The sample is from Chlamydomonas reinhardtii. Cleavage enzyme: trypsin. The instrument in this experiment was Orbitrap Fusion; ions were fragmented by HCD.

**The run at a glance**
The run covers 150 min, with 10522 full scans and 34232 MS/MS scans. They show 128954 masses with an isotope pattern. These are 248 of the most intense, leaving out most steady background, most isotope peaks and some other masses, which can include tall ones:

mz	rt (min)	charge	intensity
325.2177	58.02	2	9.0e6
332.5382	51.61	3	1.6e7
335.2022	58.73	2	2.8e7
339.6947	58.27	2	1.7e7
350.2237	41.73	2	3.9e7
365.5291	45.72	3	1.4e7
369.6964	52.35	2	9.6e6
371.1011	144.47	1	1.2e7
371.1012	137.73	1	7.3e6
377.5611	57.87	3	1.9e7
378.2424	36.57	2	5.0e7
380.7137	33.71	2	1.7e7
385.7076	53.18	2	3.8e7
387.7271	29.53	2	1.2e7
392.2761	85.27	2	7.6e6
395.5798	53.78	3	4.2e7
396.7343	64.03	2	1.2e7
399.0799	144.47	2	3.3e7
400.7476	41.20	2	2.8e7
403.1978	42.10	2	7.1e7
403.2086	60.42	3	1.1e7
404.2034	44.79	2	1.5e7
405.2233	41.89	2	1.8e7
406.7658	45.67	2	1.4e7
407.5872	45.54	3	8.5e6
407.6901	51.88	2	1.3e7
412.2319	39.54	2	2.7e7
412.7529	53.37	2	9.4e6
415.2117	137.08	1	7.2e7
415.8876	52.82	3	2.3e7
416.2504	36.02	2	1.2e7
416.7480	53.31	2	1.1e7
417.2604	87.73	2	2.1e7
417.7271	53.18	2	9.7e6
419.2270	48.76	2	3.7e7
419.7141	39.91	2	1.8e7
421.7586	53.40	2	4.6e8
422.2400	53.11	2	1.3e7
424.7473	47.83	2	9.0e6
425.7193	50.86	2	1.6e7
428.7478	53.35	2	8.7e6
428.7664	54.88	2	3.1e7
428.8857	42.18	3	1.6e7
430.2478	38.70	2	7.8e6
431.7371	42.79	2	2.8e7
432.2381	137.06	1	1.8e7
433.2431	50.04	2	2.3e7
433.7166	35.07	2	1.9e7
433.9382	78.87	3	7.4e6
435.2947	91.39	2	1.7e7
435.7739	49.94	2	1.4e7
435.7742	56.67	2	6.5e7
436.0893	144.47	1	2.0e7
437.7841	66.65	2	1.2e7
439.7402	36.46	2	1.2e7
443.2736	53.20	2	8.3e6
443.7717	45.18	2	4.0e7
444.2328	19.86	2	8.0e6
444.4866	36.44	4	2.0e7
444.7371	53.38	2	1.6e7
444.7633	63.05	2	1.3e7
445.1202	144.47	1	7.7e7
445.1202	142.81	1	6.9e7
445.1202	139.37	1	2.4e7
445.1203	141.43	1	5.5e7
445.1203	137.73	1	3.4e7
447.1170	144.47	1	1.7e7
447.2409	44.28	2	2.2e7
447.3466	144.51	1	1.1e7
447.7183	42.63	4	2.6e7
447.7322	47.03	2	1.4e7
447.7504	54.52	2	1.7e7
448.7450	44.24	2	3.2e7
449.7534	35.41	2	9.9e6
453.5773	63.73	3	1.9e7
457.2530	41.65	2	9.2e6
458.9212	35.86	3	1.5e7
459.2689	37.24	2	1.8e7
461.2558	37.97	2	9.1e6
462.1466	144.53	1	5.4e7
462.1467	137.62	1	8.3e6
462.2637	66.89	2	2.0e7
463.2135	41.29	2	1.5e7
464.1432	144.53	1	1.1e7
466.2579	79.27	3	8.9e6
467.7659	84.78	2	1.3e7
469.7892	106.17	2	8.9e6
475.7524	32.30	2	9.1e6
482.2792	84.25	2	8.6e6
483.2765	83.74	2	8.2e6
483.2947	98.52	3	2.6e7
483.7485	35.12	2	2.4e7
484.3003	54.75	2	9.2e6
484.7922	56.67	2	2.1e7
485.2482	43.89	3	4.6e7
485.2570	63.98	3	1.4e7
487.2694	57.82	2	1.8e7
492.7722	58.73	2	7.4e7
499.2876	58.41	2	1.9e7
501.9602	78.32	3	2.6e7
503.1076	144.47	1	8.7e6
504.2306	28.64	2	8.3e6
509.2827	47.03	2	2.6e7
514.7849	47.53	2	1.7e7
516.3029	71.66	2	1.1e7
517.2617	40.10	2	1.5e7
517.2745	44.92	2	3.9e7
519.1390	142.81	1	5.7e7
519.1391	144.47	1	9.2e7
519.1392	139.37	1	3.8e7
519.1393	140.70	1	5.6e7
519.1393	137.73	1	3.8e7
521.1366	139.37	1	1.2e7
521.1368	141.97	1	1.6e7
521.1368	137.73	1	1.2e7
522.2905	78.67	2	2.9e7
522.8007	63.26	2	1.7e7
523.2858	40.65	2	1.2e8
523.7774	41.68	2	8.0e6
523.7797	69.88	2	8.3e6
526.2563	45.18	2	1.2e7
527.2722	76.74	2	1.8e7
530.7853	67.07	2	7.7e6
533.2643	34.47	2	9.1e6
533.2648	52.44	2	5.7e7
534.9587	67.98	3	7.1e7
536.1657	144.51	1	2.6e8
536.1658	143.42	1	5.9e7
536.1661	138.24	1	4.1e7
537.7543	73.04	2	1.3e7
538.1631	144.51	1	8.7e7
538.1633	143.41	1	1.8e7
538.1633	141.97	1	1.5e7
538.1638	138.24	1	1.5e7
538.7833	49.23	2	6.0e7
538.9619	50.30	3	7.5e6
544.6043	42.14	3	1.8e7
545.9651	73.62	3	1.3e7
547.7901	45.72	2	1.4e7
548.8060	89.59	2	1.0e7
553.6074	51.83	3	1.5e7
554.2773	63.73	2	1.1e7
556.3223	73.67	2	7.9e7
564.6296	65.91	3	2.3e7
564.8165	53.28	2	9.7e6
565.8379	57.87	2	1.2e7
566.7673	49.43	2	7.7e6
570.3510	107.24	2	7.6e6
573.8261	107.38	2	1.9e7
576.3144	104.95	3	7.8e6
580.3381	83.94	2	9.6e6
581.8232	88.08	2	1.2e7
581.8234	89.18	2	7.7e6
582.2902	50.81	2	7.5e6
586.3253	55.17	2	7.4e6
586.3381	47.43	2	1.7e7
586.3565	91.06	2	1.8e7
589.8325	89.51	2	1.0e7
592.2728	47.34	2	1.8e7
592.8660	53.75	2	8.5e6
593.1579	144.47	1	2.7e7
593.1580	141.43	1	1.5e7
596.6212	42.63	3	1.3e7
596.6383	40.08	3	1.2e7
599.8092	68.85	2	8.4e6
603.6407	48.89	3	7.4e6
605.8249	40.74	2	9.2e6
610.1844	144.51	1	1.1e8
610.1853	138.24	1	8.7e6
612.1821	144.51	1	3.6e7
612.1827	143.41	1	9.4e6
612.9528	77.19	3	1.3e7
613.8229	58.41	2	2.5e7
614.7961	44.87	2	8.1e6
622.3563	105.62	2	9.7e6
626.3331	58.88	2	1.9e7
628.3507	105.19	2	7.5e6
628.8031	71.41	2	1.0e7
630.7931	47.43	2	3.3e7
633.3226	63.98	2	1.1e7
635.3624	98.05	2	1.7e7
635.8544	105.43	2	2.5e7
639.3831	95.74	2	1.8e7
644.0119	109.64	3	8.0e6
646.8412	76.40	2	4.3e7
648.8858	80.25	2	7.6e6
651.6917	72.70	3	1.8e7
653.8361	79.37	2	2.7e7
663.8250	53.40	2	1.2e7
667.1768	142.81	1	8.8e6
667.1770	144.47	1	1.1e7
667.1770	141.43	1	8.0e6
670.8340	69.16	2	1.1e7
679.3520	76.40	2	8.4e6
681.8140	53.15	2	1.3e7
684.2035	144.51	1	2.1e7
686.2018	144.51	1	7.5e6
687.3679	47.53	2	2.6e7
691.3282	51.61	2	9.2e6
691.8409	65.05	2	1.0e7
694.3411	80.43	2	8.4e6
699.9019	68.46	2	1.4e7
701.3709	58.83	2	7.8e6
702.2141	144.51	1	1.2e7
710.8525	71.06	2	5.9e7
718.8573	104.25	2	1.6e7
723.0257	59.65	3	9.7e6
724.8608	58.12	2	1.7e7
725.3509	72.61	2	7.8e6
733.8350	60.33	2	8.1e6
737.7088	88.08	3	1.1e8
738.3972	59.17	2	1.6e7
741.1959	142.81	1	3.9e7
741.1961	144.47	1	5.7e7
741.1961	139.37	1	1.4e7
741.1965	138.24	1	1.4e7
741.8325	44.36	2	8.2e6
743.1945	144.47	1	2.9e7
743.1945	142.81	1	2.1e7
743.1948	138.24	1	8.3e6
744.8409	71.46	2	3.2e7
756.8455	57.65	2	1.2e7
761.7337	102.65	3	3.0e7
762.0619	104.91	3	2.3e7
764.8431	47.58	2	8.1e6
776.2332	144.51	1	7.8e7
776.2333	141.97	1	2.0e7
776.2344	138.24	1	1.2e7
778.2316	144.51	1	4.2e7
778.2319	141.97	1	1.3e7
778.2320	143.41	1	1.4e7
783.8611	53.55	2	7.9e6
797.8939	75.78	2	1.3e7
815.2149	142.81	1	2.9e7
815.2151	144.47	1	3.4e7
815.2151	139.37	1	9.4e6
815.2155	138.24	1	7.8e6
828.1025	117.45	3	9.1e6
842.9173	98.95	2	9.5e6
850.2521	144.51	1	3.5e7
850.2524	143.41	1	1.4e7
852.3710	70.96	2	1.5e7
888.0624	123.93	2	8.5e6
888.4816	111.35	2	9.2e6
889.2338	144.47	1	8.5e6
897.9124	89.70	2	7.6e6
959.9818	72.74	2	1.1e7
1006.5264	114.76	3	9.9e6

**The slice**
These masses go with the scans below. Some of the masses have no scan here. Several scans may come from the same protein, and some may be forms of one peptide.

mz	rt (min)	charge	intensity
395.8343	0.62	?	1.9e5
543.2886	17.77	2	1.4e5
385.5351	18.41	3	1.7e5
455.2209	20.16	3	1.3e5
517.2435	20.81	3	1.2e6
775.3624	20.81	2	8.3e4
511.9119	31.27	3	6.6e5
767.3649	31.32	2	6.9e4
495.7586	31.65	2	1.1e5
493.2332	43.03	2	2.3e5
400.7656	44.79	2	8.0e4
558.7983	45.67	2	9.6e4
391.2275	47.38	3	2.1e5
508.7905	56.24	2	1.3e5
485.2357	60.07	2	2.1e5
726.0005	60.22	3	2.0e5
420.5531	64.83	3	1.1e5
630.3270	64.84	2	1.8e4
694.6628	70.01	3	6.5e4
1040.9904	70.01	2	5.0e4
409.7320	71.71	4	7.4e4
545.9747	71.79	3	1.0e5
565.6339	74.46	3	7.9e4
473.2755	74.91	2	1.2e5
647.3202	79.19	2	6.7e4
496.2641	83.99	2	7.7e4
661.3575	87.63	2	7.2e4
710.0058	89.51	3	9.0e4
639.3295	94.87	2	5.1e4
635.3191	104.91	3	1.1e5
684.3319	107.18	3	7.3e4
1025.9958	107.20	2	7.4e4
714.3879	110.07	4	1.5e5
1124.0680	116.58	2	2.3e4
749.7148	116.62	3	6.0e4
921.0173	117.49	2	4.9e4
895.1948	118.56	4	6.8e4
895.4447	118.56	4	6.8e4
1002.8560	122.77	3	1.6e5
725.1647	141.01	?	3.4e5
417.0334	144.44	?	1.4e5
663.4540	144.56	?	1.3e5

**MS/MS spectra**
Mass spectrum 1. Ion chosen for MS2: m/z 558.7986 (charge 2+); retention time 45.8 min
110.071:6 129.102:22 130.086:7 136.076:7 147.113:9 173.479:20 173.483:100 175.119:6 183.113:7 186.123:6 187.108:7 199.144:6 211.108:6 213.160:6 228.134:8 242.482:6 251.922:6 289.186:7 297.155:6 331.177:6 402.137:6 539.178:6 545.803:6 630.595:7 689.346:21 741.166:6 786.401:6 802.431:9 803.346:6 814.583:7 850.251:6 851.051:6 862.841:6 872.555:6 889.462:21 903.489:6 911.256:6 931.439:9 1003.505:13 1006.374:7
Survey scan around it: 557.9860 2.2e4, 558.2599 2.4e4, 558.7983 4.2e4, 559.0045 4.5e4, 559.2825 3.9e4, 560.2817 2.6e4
Shortlist:
#1 INSLEEAAAAK [99%]
Ions assigned: 129.102 y1-H2O; 130.086 y1-NH3; 147.113 y1; 211.108 b2-NH3; 228.134 b2; 289.186 y3; 297.155 b3-H2O; 689.346 y7; 802.431 y8; 889.462 y9; 1003.505 y10

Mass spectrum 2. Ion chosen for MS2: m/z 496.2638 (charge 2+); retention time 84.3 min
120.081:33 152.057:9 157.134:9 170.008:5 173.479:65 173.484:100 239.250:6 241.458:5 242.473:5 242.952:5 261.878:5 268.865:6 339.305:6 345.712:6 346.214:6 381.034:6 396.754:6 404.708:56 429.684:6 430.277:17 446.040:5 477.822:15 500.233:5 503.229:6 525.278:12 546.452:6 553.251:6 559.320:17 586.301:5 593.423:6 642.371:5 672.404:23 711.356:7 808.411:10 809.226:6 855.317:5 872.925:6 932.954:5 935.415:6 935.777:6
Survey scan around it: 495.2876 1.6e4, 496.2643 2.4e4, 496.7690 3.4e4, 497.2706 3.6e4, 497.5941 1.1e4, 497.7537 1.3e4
Shortlist:
#1 DGFLEGVVR [90%]
Ions assigned: 120.081 immonium F; 430.277 y4; 559.320 y5; 672.404 y6

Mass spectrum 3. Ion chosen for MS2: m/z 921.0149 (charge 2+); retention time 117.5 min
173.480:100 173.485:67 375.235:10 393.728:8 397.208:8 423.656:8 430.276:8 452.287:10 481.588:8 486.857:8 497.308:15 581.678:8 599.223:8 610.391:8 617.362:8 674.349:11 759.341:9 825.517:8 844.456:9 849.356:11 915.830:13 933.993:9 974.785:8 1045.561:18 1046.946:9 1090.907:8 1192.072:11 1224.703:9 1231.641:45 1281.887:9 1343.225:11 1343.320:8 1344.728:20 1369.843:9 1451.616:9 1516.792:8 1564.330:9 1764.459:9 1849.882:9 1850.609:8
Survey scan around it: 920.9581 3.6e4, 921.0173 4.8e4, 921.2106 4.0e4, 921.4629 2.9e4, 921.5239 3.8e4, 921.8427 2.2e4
Shortlist:
#1 LGLNVLWSNQVLELSR [90%]
Ions assigned: 375.235 y3; 497.308 b5; 610.391 b6; 617.362 y5; 1045.561 y9; 1231.641 y10; 1344.728 y11

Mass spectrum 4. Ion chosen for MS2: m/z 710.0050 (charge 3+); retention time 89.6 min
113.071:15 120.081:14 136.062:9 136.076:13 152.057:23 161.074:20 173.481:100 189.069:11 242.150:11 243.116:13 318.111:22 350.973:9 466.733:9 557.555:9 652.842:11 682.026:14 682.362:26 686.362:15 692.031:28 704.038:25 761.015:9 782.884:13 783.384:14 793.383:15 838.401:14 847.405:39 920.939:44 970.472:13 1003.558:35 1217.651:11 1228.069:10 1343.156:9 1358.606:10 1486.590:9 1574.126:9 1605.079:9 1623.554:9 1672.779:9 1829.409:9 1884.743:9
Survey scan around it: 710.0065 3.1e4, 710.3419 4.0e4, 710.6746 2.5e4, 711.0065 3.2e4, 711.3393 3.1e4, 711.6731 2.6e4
Shortlist:
#1 GMVFEEMQRPGTPMYNIK [90%]
Ions assigned: 120.081 immonium F; 136.076 immonium Y; 161.074 a2; 189.069 b2; 652.842 y11++; 782.884 y13++; 783.384 y13++ iso1; 838.401 y14-H2O++; 847.405 y14++; 920.939 y15++; 970.472 y16++

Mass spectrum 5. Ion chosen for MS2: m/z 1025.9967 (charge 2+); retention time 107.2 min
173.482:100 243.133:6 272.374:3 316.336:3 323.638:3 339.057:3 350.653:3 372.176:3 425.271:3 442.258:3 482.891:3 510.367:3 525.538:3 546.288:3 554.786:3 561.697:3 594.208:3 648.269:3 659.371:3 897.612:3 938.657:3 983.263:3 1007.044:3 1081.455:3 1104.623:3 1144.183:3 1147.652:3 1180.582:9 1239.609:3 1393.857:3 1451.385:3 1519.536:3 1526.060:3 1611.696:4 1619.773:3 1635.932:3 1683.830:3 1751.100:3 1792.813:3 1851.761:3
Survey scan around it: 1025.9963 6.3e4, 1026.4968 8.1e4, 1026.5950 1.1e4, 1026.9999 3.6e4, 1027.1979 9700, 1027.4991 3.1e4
Shortlist:
#1 LEEAEDLASDFATLEAAQK [90%]
Ions assigned: 243.133 b2; 372.176 b3; 546.288 y5; 659.371 y6; 1180.582 y11

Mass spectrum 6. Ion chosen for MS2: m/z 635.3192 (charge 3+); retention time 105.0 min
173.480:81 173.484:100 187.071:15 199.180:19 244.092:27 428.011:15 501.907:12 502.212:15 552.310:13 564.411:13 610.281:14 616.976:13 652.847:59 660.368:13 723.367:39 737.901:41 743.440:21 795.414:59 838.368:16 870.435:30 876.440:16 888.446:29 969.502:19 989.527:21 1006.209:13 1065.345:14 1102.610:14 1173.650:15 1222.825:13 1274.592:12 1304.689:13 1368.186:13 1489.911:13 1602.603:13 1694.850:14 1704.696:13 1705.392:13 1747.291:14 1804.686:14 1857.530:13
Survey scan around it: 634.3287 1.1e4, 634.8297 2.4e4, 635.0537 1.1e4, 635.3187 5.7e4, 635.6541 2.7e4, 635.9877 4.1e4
Shortlist:
#1 AGDADGIMALLTDKEVER [99%]
Ions assigned: 244.092 b3; 652.847 y11++; 660.368 y5; 737.901 y13++; 795.414 y14++; 876.440 y7; 888.446 y16++; 989.527 y8; 1102.610 y9; 1173.650 y10; 1304.689 y11

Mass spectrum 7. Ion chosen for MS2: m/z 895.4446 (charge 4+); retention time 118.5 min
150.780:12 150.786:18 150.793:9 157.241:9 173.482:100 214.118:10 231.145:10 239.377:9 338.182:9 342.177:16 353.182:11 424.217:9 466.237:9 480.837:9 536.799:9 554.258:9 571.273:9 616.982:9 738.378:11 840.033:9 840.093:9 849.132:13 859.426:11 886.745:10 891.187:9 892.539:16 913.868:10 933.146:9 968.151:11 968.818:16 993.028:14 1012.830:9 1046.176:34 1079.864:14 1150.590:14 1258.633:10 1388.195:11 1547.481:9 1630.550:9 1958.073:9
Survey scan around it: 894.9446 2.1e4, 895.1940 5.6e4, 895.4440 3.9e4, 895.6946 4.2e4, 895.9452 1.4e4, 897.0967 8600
Shortlist:
#1 AAAQVSM[Oxidation]GTDISESDLDNIKDLAHQVIALSEYR at M+2 [90%]
Ions assigned: 214.118 b3; 338.182 y2; 342.177 b4; 424.217 b5-NH3; 554.258 y4; 738.378 y6; 859.426 y31++++; 968.151 y26+++; 993.028 y17++; 1046.176 y28+++; 1150.590 y20++; 1258.633 y22++

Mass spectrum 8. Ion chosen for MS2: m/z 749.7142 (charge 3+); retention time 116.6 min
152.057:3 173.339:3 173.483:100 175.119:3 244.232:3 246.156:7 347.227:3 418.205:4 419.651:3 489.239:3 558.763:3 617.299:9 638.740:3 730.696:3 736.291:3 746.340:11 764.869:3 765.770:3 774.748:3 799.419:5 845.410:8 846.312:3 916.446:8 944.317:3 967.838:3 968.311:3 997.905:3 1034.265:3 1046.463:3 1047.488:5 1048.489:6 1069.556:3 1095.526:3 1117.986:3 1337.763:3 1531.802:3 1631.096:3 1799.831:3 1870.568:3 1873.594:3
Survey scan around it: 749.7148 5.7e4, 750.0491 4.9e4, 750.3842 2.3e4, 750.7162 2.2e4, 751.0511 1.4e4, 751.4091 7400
Shortlist:
#1 STLTDSLVAAAGIMAVEQAGDAR [90%]
Ions assigned: 175.119 y1; 246.156 y2; 418.205 y4; 489.239 y5; 617.299 y6; 746.340 y7; 799.419 b8-H2O; 845.410 y8; 916.446 y9; 1047.488 y10; 1048.489 y10 iso1; 1069.556 b12-H2O

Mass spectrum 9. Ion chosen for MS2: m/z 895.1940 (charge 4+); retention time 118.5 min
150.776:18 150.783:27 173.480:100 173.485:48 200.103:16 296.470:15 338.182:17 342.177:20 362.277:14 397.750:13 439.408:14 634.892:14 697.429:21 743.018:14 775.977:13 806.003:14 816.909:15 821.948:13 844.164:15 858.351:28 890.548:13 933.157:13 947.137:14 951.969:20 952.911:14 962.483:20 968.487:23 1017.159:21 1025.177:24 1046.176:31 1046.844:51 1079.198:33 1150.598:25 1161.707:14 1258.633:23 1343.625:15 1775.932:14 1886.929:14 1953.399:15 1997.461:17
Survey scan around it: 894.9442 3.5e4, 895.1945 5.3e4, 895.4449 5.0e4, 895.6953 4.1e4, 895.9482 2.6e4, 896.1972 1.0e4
Shortlist:
#1 AAAQVSM[Oxidation]GTDISESDLDNIKDLAHQVIALSEYR at M+1 [90%]
Ions assigned: 338.182 y2; 342.177 b4; 821.948 y14++; 947.137 b27+++; 1017.159 y27+++; 1046.176 y28+++; 1079.198 y29+++; 1150.598 y20++; 1258.633 y22++

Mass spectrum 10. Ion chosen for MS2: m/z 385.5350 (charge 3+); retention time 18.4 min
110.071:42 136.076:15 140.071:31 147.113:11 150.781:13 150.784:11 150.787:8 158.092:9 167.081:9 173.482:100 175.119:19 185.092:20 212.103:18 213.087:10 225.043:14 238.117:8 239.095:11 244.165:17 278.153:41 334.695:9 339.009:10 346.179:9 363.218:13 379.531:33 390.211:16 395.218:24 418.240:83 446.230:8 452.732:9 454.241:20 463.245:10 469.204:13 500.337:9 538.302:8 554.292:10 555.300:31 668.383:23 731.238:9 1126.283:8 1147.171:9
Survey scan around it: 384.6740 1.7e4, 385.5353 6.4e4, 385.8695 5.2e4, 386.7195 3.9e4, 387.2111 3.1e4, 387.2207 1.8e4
Shortlist:
#1 QTEQLHGSVR [99%]
Ions assigned: 110.071 immonium H; 158.092 y1-NH3; 175.119 y1; 212.103 b2-H2O; 213.087 b2-NH3; 278.153 y5++; 334.695 y6++; 379.531 p-H2O+++; 390.211 y7-NH3++; 418.240 y4; 454.241 y8-H2O++; 463.245 y8++; 469.204 b4-H2O; 555.300 y5; 668.383 y6

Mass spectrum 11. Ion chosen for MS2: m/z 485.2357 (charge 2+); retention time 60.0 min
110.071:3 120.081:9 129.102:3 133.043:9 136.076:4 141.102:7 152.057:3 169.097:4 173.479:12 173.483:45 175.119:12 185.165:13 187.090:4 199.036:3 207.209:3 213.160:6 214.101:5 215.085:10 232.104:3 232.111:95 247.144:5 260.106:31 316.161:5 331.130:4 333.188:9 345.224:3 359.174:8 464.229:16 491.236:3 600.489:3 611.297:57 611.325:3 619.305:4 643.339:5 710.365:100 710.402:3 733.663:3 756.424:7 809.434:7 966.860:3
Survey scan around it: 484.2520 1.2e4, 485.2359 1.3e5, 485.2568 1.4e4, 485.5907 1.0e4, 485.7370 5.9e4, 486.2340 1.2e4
Shortlist:
#1 C[Carbamidomethyl]VVFMGTR [99%]
Ions assigned: 120.081 immonium F; 133.043 a1; 175.119 y1; 232.111 a2; 247.144 internal VF; 260.106 b2; 316.161 y3-NH3; 333.188 y3; 359.174 b3; 464.229 y4; 611.297 y5; 710.365 y6; 809.434 y7

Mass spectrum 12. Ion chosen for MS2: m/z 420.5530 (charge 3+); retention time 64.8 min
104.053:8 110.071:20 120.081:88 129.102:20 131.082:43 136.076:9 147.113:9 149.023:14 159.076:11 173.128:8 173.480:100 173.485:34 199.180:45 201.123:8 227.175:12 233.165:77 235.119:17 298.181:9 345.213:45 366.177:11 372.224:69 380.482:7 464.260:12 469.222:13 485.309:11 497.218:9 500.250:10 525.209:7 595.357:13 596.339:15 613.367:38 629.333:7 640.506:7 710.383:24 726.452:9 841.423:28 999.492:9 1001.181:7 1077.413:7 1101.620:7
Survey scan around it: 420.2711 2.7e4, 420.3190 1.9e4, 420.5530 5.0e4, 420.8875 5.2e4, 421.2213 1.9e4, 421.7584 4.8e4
Shortlist:
#1 FISAMDIHPTK [99%]
Ions assigned: 104.053 immonium M; 110.071 immonium H; 120.081 immonium F; 129.102 y1-H2O; 147.113 y1; 233.165 a2; 298.181 y5++; 345.213 y3; 366.177 internal DIH; 464.260 y4-H2O; 497.218 internal MDIH; 500.250 y9++; 595.357 y5; 710.383 y6; 841.423 y7; 999.492 y9

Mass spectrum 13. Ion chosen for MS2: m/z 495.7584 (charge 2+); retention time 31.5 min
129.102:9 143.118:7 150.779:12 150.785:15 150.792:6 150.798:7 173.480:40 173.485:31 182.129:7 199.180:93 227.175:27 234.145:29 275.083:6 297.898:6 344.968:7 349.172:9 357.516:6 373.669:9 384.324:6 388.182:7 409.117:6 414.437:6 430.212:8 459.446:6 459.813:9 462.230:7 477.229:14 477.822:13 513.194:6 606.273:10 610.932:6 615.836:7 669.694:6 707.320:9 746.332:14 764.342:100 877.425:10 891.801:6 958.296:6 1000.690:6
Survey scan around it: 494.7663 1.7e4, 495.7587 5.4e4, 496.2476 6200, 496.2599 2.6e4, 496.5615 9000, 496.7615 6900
Shortlist:
#1 LLGTEAGN[Deamidated]SK [98%]
Ions assigned: 129.102 y1-H2O; 199.180 a2; 227.175 b2; 234.145 y2; 349.172 y3; 373.669 y8-H2O++; 388.182 y4-H2O; 430.212 y9-H2O++; 477.229 y5; 606.273 y6; 707.320 y7; 746.332 y8-H2O; 764.342 y8; 877.425 y9

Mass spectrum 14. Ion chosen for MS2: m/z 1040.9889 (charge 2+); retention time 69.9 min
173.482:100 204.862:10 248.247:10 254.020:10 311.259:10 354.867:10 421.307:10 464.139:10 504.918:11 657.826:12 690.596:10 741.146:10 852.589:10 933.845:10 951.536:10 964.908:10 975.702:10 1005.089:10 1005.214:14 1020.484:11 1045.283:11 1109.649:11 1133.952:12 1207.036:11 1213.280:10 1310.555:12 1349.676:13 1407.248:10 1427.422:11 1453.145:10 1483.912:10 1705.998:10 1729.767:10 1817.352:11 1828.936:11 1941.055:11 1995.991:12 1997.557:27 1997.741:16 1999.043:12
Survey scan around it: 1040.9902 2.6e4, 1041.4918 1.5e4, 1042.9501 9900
Shortlist:
#1 AAAQVSM[Oxidation]GTDISESDLDNIK [60%]
Ions assigned: 1020.484 y9

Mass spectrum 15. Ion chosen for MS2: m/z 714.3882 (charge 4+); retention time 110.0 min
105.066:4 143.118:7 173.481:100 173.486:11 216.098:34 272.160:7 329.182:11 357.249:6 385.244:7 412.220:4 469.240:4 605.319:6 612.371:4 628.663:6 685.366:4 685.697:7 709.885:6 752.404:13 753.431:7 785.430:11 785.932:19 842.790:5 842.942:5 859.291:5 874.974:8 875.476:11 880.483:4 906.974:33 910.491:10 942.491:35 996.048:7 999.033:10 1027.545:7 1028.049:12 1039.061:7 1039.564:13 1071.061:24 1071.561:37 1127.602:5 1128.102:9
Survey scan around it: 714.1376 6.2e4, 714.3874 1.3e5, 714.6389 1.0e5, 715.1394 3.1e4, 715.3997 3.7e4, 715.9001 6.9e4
Shortlist:
#1 SQLTGLISGLAGADLRPM[Oxidation]SLGLSHSLSR at M+1 [90%]
Ions assigned: 216.098 b2; 272.160 internal LTG; 329.182 b3; 385.244 internal LTGL; 412.220 b4-H2O; 469.240 b5-H2O; 628.663 y18+++; 685.366 y20+++; 685.697 y20+++ iso1; 709.885 p-NH3++++; 753.431 y14-CH4SO++; 785.430 y14++; 785.932 y14++ iso1; 842.942 y15++; 874.974 y17-CH4SO++; 875.476 y17-CH4SO++ iso1; 906.974 y17++; 910.491 y18-CH4SO++; 942.491 y18++; 999.033 y19++; 1027.545 y20++; 1028.049 b21++; 1039.061 y21-CH4SO++; 1039.564 y21-CH4SO++ iso1; 1071.061 y21++; 1071.561 y21++ iso1; 1127.602 y22++; 1128.102 b23++

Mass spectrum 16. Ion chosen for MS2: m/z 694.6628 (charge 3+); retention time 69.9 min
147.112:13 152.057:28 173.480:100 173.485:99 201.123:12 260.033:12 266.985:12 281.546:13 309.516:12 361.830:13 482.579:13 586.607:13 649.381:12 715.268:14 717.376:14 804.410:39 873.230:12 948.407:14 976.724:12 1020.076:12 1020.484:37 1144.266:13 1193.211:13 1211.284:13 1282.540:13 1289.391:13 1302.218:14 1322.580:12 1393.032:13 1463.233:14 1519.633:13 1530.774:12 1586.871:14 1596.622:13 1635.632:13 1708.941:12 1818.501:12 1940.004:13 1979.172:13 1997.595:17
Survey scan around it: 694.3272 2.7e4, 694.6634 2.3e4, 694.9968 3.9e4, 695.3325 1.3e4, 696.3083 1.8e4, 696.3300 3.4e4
Shortlist:
#1 AAAQVSM[Oxidation]GTDISESDLDNIK at M+1 [90%]
Ions assigned: 147.112 y1; 717.376 y6; 804.410 y7; 948.407 b10; 1020.484 y9

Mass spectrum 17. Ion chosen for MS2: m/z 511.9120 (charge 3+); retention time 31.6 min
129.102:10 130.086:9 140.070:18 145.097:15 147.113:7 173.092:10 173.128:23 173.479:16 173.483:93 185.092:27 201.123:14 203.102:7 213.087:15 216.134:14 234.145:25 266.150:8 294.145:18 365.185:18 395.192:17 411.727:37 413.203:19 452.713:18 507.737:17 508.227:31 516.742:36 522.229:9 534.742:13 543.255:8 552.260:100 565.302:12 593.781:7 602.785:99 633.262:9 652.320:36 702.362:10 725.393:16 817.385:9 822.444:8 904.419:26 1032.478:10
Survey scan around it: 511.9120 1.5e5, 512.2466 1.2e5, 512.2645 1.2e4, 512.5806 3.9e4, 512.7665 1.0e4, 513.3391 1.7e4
Shortlist:
#1 ETVTAQSDHTVMSK [99%]
Ions assigned: 129.102 y1-H2O; 130.086 y1-NH3; 145.097 internal TA-CO; 147.113 y1; 173.092 internal TA; 173.128 internal TV-CO; 201.123 internal TV; 203.102 a2; 213.087 b2-H2O; 216.134 y2-H2O; 234.145 y2; 365.185 y3; 413.203 b4-H2O; 452.713 y8++; 507.737 y9-H2O++; 508.227 y9-NH3++; 516.742 y9++; 543.255 y10-H2O++; 552.260 y10++; 565.302 y5; 593.781 y11-H2O++; 602.785 y11++; 652.320 y12++; 702.362 y6; 817.385 y7; 904.419 y8; 1032.478 y9

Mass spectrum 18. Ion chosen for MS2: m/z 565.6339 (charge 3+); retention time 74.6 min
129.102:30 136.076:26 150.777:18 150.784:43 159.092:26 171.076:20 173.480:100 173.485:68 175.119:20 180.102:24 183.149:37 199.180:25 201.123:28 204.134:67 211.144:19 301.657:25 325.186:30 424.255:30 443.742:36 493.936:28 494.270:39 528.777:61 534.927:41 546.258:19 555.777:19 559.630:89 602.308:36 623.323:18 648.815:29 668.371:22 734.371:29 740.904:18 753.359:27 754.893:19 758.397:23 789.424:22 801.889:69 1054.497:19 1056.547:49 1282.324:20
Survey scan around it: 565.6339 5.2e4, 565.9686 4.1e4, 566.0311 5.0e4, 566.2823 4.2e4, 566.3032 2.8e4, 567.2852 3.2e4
Shortlist:
#1 QSPINVPQYHVLDGK [60%]
Ions assigned: 129.102 y1-H2O; 136.076 immonium Y; 204.134 y2; 325.186 internal PIN; 424.255 internal PINV; 493.936 y13+++; 494.270 y13+++ iso1; 528.777 y9++; 559.630 p-H2O+++; 623.323 b11-H2O++; 668.371 y6; 1056.547 y9

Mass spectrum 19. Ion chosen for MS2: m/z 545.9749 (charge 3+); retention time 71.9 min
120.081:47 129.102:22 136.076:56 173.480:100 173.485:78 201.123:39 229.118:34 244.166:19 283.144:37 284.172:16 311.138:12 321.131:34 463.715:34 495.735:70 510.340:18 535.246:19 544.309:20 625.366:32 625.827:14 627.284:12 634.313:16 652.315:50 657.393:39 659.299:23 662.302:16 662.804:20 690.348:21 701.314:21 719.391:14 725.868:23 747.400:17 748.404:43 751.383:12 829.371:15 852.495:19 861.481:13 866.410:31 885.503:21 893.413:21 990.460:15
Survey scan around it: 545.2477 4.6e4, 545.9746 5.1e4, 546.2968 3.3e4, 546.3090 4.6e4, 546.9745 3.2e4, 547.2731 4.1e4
Shortlist:
#1 AKDLVEQNIDILHK [90%]
Ions assigned: 129.102 y1-H2O; 284.172 y2; 510.340 y4; 625.366 y5; 852.495 y7

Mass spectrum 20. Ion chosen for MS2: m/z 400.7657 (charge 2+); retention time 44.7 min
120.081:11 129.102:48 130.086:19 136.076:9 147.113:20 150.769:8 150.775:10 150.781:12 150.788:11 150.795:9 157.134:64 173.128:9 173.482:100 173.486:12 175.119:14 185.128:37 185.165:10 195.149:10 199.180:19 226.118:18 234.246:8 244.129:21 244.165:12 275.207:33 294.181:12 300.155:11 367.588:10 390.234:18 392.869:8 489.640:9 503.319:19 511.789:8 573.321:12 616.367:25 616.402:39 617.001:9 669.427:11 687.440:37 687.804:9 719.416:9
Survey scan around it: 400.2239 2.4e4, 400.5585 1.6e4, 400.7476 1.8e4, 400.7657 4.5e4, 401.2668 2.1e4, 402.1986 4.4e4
Shortlist:
#1 LALLDKK [99%]
Ions assigned: 129.102 y1-H2O; 130.086 y1-NH3; 147.113 y1; 157.134 a2; 185.128 b2; 275.207 y2; 390.234 y3; 503.319 y4; 616.402 y5; 669.427 y6-H2O; 687.440 y6

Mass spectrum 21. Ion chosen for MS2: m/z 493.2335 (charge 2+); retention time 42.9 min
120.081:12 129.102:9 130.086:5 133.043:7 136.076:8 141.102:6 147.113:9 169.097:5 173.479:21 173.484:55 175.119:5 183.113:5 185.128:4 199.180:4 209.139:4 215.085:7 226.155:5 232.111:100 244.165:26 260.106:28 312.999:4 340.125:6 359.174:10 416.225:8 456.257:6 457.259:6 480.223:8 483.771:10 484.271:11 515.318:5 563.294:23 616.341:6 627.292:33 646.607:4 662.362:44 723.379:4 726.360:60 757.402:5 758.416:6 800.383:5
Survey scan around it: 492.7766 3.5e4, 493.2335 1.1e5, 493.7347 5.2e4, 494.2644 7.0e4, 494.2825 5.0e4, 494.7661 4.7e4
Relative to scan 11, the neutral mass is about 16.00 Da heavier. The peaks in common include that scan's b2, b3 and y1. Shifted by that mass: scan 11's y4 to 480.223, y5 to 627.292, y6 to 726.360.
Shortlist:
#1 C[Carbamidomethyl]VVFM[Oxidation]GTR [99%]
Ions assigned: 120.081 immonium F; 133.043 a1; 175.119 y1; 232.111 a2; 260.106 b2; 359.174 b3; 416.225 y4-CH4SO; 480.223 y4; 563.294 y5-CH4SO; 627.292 y5; 662.362 y6-CH4SO; 726.360 y6

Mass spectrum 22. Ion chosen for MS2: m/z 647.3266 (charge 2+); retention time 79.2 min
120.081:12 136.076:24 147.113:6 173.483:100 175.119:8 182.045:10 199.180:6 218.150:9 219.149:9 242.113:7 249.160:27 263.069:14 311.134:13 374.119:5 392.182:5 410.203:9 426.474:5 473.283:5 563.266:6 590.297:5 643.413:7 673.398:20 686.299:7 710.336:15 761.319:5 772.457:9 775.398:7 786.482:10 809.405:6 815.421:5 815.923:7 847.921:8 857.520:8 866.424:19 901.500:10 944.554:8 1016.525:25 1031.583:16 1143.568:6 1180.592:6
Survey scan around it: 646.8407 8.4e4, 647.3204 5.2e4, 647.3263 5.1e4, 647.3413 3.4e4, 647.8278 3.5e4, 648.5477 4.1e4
Shortlist:
#1 DM[Oxidation]SSALSLANIR [99%]
Ions assigned: 175.119 y1; 263.069 b2; 473.283 y4; 673.398 y6; 786.482 y7; 857.520 y8; 944.554 y9; 1031.583 y10

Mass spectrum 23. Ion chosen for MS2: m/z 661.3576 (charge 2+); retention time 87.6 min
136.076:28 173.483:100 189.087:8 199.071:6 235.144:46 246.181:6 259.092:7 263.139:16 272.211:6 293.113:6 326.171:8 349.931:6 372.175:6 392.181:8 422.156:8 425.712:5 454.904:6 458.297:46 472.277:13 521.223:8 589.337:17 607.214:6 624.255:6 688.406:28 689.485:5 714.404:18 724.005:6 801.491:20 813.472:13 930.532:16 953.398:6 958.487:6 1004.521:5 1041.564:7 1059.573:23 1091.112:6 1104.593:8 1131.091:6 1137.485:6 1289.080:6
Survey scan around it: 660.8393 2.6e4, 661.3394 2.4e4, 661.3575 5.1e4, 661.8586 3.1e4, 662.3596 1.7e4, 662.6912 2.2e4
Shortlist:
#1 VYEEIVMPLTK [99%]
Ions assigned: 136.076 immonium Y; 235.144 a2; 259.092 internal EE; 263.139 b2; 293.113 internal YE; 372.175 internal EEI; 392.181 b3; 422.156 internal YEE; 458.297 y4; 521.223 b4; 589.337 y5; 688.406 y6; 801.491 y7; 930.532 y8; 1041.564 y9-H2O; 1059.573 y9

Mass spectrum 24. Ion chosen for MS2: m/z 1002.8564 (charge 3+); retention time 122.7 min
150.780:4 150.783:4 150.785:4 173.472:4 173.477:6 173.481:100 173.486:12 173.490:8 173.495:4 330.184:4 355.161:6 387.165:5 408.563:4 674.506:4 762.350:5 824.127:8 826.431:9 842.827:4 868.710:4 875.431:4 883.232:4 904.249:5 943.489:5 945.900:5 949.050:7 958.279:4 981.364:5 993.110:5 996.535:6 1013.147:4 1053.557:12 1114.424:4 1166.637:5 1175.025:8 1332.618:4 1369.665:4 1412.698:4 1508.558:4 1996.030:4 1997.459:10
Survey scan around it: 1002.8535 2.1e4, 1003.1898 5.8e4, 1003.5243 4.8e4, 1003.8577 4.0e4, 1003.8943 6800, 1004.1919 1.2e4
Shortlist:
#1 LC[Carbamidomethyl]EPVYLVEIQAPEQALGGIYSTLNTK [60%]
Ions assigned: 762.350 b6; 826.431 y7; 875.431 b7; 996.535 y9; 1053.557 y10; 1166.637 y11

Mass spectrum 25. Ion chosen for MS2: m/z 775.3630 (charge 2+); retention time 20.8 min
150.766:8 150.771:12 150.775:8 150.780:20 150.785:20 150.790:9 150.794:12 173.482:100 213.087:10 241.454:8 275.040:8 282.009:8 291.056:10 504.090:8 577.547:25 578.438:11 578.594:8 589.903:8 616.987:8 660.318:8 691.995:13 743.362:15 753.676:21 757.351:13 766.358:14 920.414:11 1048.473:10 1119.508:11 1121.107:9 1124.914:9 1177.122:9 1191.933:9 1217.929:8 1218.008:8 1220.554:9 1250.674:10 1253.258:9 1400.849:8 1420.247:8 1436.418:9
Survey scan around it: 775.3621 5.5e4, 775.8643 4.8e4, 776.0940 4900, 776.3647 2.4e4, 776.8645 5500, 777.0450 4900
Against scan 17, the neutral mass is about 16.00 Da heavier. Moved by the same mass, divided by the ion's charge: that scan's y8 to 920.414, y9 to 1048.473, y12++ to 660.318.
Shortlist:
#1 ETVTAQSDHTVM[Oxidation]SK [90%]
Ions assigned: 213.087 b2-H2O; 660.318 y12++; 743.362 p-CH4SO++; 766.358 p-H2O++; 920.414 y8; 1048.473 y9; 1119.508 y10; 1220.554 y11

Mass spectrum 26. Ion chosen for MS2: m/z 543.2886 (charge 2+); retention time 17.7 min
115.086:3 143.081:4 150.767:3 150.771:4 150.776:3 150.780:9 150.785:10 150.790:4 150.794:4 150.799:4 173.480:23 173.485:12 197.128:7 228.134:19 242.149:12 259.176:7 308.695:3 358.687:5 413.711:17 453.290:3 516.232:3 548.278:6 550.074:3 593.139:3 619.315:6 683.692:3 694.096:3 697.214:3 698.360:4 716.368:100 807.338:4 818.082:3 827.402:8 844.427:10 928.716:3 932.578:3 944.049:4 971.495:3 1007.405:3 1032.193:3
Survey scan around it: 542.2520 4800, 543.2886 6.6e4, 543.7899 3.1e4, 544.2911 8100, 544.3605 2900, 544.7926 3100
Shortlist:
#1 AAVQPASANTR [99%]
Ions assigned: 115.086 a2; 143.081 b2; 228.134 internal VQ; 242.149 b3; 358.687 y7++; 413.711 y8-H2O++; 548.278 y5; 619.315 y6; 698.360 y7-H2O; 716.368 y7; 827.402 y8-NH3; 844.427 y8

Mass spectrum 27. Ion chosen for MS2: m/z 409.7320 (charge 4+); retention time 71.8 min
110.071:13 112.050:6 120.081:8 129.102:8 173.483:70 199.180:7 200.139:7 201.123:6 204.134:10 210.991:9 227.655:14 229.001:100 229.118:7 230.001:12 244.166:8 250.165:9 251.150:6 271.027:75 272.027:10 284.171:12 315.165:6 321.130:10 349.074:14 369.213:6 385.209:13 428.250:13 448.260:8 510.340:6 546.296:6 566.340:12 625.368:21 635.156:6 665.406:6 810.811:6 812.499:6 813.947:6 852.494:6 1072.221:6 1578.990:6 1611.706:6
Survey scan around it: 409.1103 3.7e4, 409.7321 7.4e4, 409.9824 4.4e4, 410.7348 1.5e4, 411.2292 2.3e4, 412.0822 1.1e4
The same neutral mass as scan 19, in a different charge state and at about the same time. The peaks in common include scan 19's y2, y4, y5 and y7.
Shortlist:
#1 AKDLVEQNIDILHK [99%]
Ions assigned: 110.071 immonium H; 129.102 y1-H2O; 200.139 b2; 284.171 y2; 315.165 b3; 428.250 b4; 510.340 y4; 546.296 y9-H2O++; 625.368 y5; 852.494 y7

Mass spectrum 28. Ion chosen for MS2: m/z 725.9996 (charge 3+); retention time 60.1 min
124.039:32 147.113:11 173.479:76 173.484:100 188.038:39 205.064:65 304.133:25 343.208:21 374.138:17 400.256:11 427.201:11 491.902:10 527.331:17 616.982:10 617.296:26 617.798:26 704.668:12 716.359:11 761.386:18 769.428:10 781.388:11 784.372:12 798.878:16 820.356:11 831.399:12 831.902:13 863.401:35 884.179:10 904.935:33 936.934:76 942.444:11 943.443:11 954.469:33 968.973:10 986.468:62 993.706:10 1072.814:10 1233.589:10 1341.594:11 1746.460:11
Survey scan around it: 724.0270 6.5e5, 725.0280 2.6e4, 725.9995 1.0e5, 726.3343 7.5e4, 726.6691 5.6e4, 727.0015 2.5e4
Shortlist:
#1 GM[Oxidation]VFEEMQRPGTPM[Dioxidation]YNIK [25%]
#2 GM[Oxidation]VFEEM[Dioxidation]QRPGTPMYNIK [15%]
Too few site-determining ions to place the modification firmly.
Ions assigned (top candidate): 147.113 y1; 205.064 b2; 304.133 b3; 704.668 p-CH4SO+++; 798.878 y13++; 820.356 b14++; 863.401 y14++; 936.934 y15++; 986.468 y16++

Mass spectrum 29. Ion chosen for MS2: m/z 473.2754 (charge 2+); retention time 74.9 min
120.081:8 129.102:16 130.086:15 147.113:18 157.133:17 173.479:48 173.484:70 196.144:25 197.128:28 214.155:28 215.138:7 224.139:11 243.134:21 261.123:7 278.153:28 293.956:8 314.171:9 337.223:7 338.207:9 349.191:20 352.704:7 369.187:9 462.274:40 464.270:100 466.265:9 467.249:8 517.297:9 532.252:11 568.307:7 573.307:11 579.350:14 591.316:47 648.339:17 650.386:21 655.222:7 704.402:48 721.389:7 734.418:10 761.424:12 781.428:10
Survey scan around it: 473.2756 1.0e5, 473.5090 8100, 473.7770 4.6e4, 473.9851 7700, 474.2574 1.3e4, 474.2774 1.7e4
Shortlist:
#1 QIIELAMK [99%]
Ions assigned: 129.102 y1-H2O; 130.086 y1-NH3; 147.113 y1; 214.155 a2; 215.138 internal IE-CO; 224.139 b2-H2O; 243.134 internal IE; 261.123 y2-NH3; 278.153 y2; 314.171 internal ELA; 337.223 b3-H2O; 338.207 b3-NH3; 349.191 y3; 352.704 y6++; 462.274 y4; 464.270 p-H2O++; 466.265 b4-H2O; 467.249 b4-NH3; 573.307 y5-H2O; 579.350 b5-H2O; 591.316 y5; 650.386 b6-H2O; 704.402 y6; 781.428 b7-H2O

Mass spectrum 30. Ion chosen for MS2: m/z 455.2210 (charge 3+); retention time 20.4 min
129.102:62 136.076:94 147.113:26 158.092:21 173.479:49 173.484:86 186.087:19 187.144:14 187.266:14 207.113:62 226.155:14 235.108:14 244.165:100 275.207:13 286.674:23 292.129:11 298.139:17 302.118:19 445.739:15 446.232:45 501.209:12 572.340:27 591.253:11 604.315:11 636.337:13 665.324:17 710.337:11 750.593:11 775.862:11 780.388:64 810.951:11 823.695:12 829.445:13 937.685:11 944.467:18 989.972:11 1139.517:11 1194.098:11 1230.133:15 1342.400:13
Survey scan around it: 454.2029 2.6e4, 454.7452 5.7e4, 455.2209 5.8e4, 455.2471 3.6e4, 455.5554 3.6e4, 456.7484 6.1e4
Shortlist:
#1 AYNADADAPAEKK [99%]
Ions assigned: 129.102 y1-H2O; 136.076 immonium Y; 147.113 y1; 207.113 a2; 235.108 b2; 275.207 y2; 286.674 y5++; 298.139 internal PAE; 572.340 y5; 829.445 y8; 944.467 y9

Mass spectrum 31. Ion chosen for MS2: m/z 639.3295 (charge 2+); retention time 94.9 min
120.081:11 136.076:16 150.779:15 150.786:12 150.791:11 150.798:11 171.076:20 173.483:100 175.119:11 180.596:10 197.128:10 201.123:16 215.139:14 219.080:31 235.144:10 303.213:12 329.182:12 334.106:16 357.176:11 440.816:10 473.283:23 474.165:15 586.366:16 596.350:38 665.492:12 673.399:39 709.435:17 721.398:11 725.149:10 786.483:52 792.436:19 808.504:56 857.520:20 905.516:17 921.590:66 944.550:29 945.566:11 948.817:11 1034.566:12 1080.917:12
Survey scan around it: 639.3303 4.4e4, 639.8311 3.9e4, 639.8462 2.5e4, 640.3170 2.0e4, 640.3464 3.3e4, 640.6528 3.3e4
Compared with scan 22, this peptide measures about 15.99 Da lighter. Recurring here: scan 22's y1, y4, y6, y7, y8 and y9.
Shortlist:
#1 DMSSALSLANIR [99%]
Ions assigned: 175.119 y1; 219.080 a2; 334.106 b3; 473.283 y4; 474.165 b5-H2O; 586.366 y5; 673.399 y6; 786.483 y7; 857.520 y8; 944.550 y9
Probably co-isolated: GADLIVIPAGVPR/2 at m/z 639.38, with 357.176 b4; 596.350 y6; 709.435 y7; 808.504 y8; 921.590 y9

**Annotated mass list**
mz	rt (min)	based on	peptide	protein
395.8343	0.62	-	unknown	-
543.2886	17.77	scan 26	AAVQPASANTR	chorismate mutase (A8J7L1)
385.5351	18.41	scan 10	QTEQLHGSVR	chorismate mutase (A8J7L1)
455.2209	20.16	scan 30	AYNADADAPAEKK	Nop domain-containing protein (A0A2K3DAI9)
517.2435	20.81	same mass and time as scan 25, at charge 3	ETVTAQSDHTVM[Oxidation]SK	Elongation factor Tu, chloroplastic (A8JHX9)
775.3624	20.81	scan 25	ETVTAQSDHTVM[Oxidation]SK	Elongation factor Tu, chloroplastic (A8JHX9)
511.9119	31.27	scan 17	ETVTAQSDHTVMSK	Elongation factor Tu, chloroplastic (A8JHX9)
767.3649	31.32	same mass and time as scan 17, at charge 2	ETVTAQSDHTVMSK	Elongation factor Tu, chloroplastic (A8JHX9)
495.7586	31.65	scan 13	LLGTEAGN[Deamidated]SK	Nop domain-containing protein (A0A2K3DAI9)
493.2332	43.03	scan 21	C[Carbamidomethyl]VVFM[Oxidation]GTR	Nop domain-containing protein (A0A2K3DAI9)
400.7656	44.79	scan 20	LALLDKK	Nop domain-containing protein (A0A2K3DAI9)
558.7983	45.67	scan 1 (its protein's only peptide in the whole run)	INSLEEAAAAK	Central apparatus associated protein C1a-32 (Q45QX5) (rests on one peptide)
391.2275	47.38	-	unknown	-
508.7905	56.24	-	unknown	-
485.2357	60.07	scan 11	C[Carbamidomethyl]VVFMGTR	Nop domain-containing protein (A0A2K3DAI9)
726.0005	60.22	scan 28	GM[Oxidation]VFEEMQRPGTPM[Dioxidation]YNIK (only a guess)	Elongation factor Tu, chloroplastic (A8JHX9), if the peptide is right
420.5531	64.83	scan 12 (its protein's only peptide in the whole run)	FISAMDIHPTK	WD repeat-containing protein 54 beta-propeller domain-containing protein (A0A2K3CSD8) (rests on one peptide)
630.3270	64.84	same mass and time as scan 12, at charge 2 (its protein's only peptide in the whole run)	FISAMDIHPTK	WD repeat-containing protein 54 beta-propeller domain-containing protein (A0A2K3CSD8) (rests on one peptide)
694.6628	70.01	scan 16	AAAQVSM[Oxidation]GTDISESDLDNIK at M+1	Nop domain-containing protein (A0A2K3DAI9)
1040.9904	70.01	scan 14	AAAQVSM[Oxidation]GTDISESDLDNIK (uncertain)	Nop domain-containing protein (A0A2K3DAI9), if the peptide is right
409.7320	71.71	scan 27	AKDLVEQNIDILHK	AAA+ ATPase domain-containing protein (A8IL08)
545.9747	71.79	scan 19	AKDLVEQNIDILHK	AAA+ ATPase domain-containing protein (A8IL08)
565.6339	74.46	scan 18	QSPINVPQYHVLDGK (uncertain)	CAH2, if the peptide is right
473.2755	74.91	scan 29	QIIELAMK	Elongation factor Tu, chloroplastic (A8JHX9)
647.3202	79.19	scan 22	DM[Oxidation]SSALSLANIR	chorismate mutase (A8J7L1)
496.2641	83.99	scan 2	DGFLEGVVR	V-type proton ATPase subunit (A8IDY0)
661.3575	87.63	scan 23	VYEEIVMPLTK	chorismate mutase (A8J7L1)
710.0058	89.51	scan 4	GMVFEEMQRPGTPMYNIK	Elongation factor Tu, chloroplastic (A8JHX9)
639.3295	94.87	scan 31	DMSSALSLANIR	chorismate mutase (A8J7L1)
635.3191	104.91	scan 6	AGDADGIMALLTDKEVER	chorismate mutase (A8J7L1)
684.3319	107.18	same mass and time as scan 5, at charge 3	LEEAEDLASDFATLEAAQK	Nop domain-containing protein (A0A2K3DAI9)
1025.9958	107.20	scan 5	LEEAEDLASDFATLEAAQK	Nop domain-containing protein (A0A2K3DAI9)
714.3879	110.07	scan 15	SQLTGLISGLAGADLRPM[Oxidation]SLGLSHSLSR at M+1	Nop domain-containing protein (A0A2K3DAI9)
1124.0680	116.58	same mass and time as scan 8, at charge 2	STLTDSLVAAAGIMAVEQAGDAR	Elongation factor Tu, chloroplastic (A8JHX9)
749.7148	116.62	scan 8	STLTDSLVAAAGIMAVEQAGDAR	Elongation factor Tu, chloroplastic (A8JHX9)
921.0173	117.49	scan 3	LGLNVLWSNQVLELSR	Nop domain-containing protein (A0A2K3DAI9)
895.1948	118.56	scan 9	AAAQVSM[Oxidation]GTDISESDLDNIKDLAHQVIALSEYR at M+1	Nop domain-containing protein (A0A2K3DAI9)
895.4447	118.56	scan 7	AAAQVSM[Oxidation]GTDISESDLDNIKDLAHQVIALSEYR at M+2	Nop domain-containing protein (A0A2K3DAI9)
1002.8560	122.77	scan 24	LC[Carbamidomethyl]EPVYLVEIQAPEQALGGIYSTLNTK (uncertain)	Elongation factor Tu, chloroplastic (A8JHX9), if the peptide is right
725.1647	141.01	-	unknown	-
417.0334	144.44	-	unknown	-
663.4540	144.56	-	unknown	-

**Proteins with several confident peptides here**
- Scans 3, 5, 7, 9, 11, 13, 15, 16, 20, 21 and 30: 9 peptides of Nop domain-containing protein (CHLRE_10g441400v5, A0A2K3DAI9). These scans cover residues 22-40, 86-92, 101-116, 120-147, 206-213, 235-267, 401-410 and 435-447 of its 508 residues. Scan 14 may belong here too.
- Scans 4, 8, 17, 25 and 29: 4 peptides of Elongation factor Tu, chloroplastic (CHLRE_12g516200v5, A8JHX9). These scans cover residues 33-55, 281-288, 568-581 and 755-772 of its 845 residues. Scans 24 and 28 may belong here too.
- Scans 6, 10, 22, 23, 26 and 31: 5 peptides of chorismate mutase (CHLRE_03g155200v5, A8J7L1). These scans cover residues 35-57, 110-119, 224-241 and 287-297 of its 347 residues.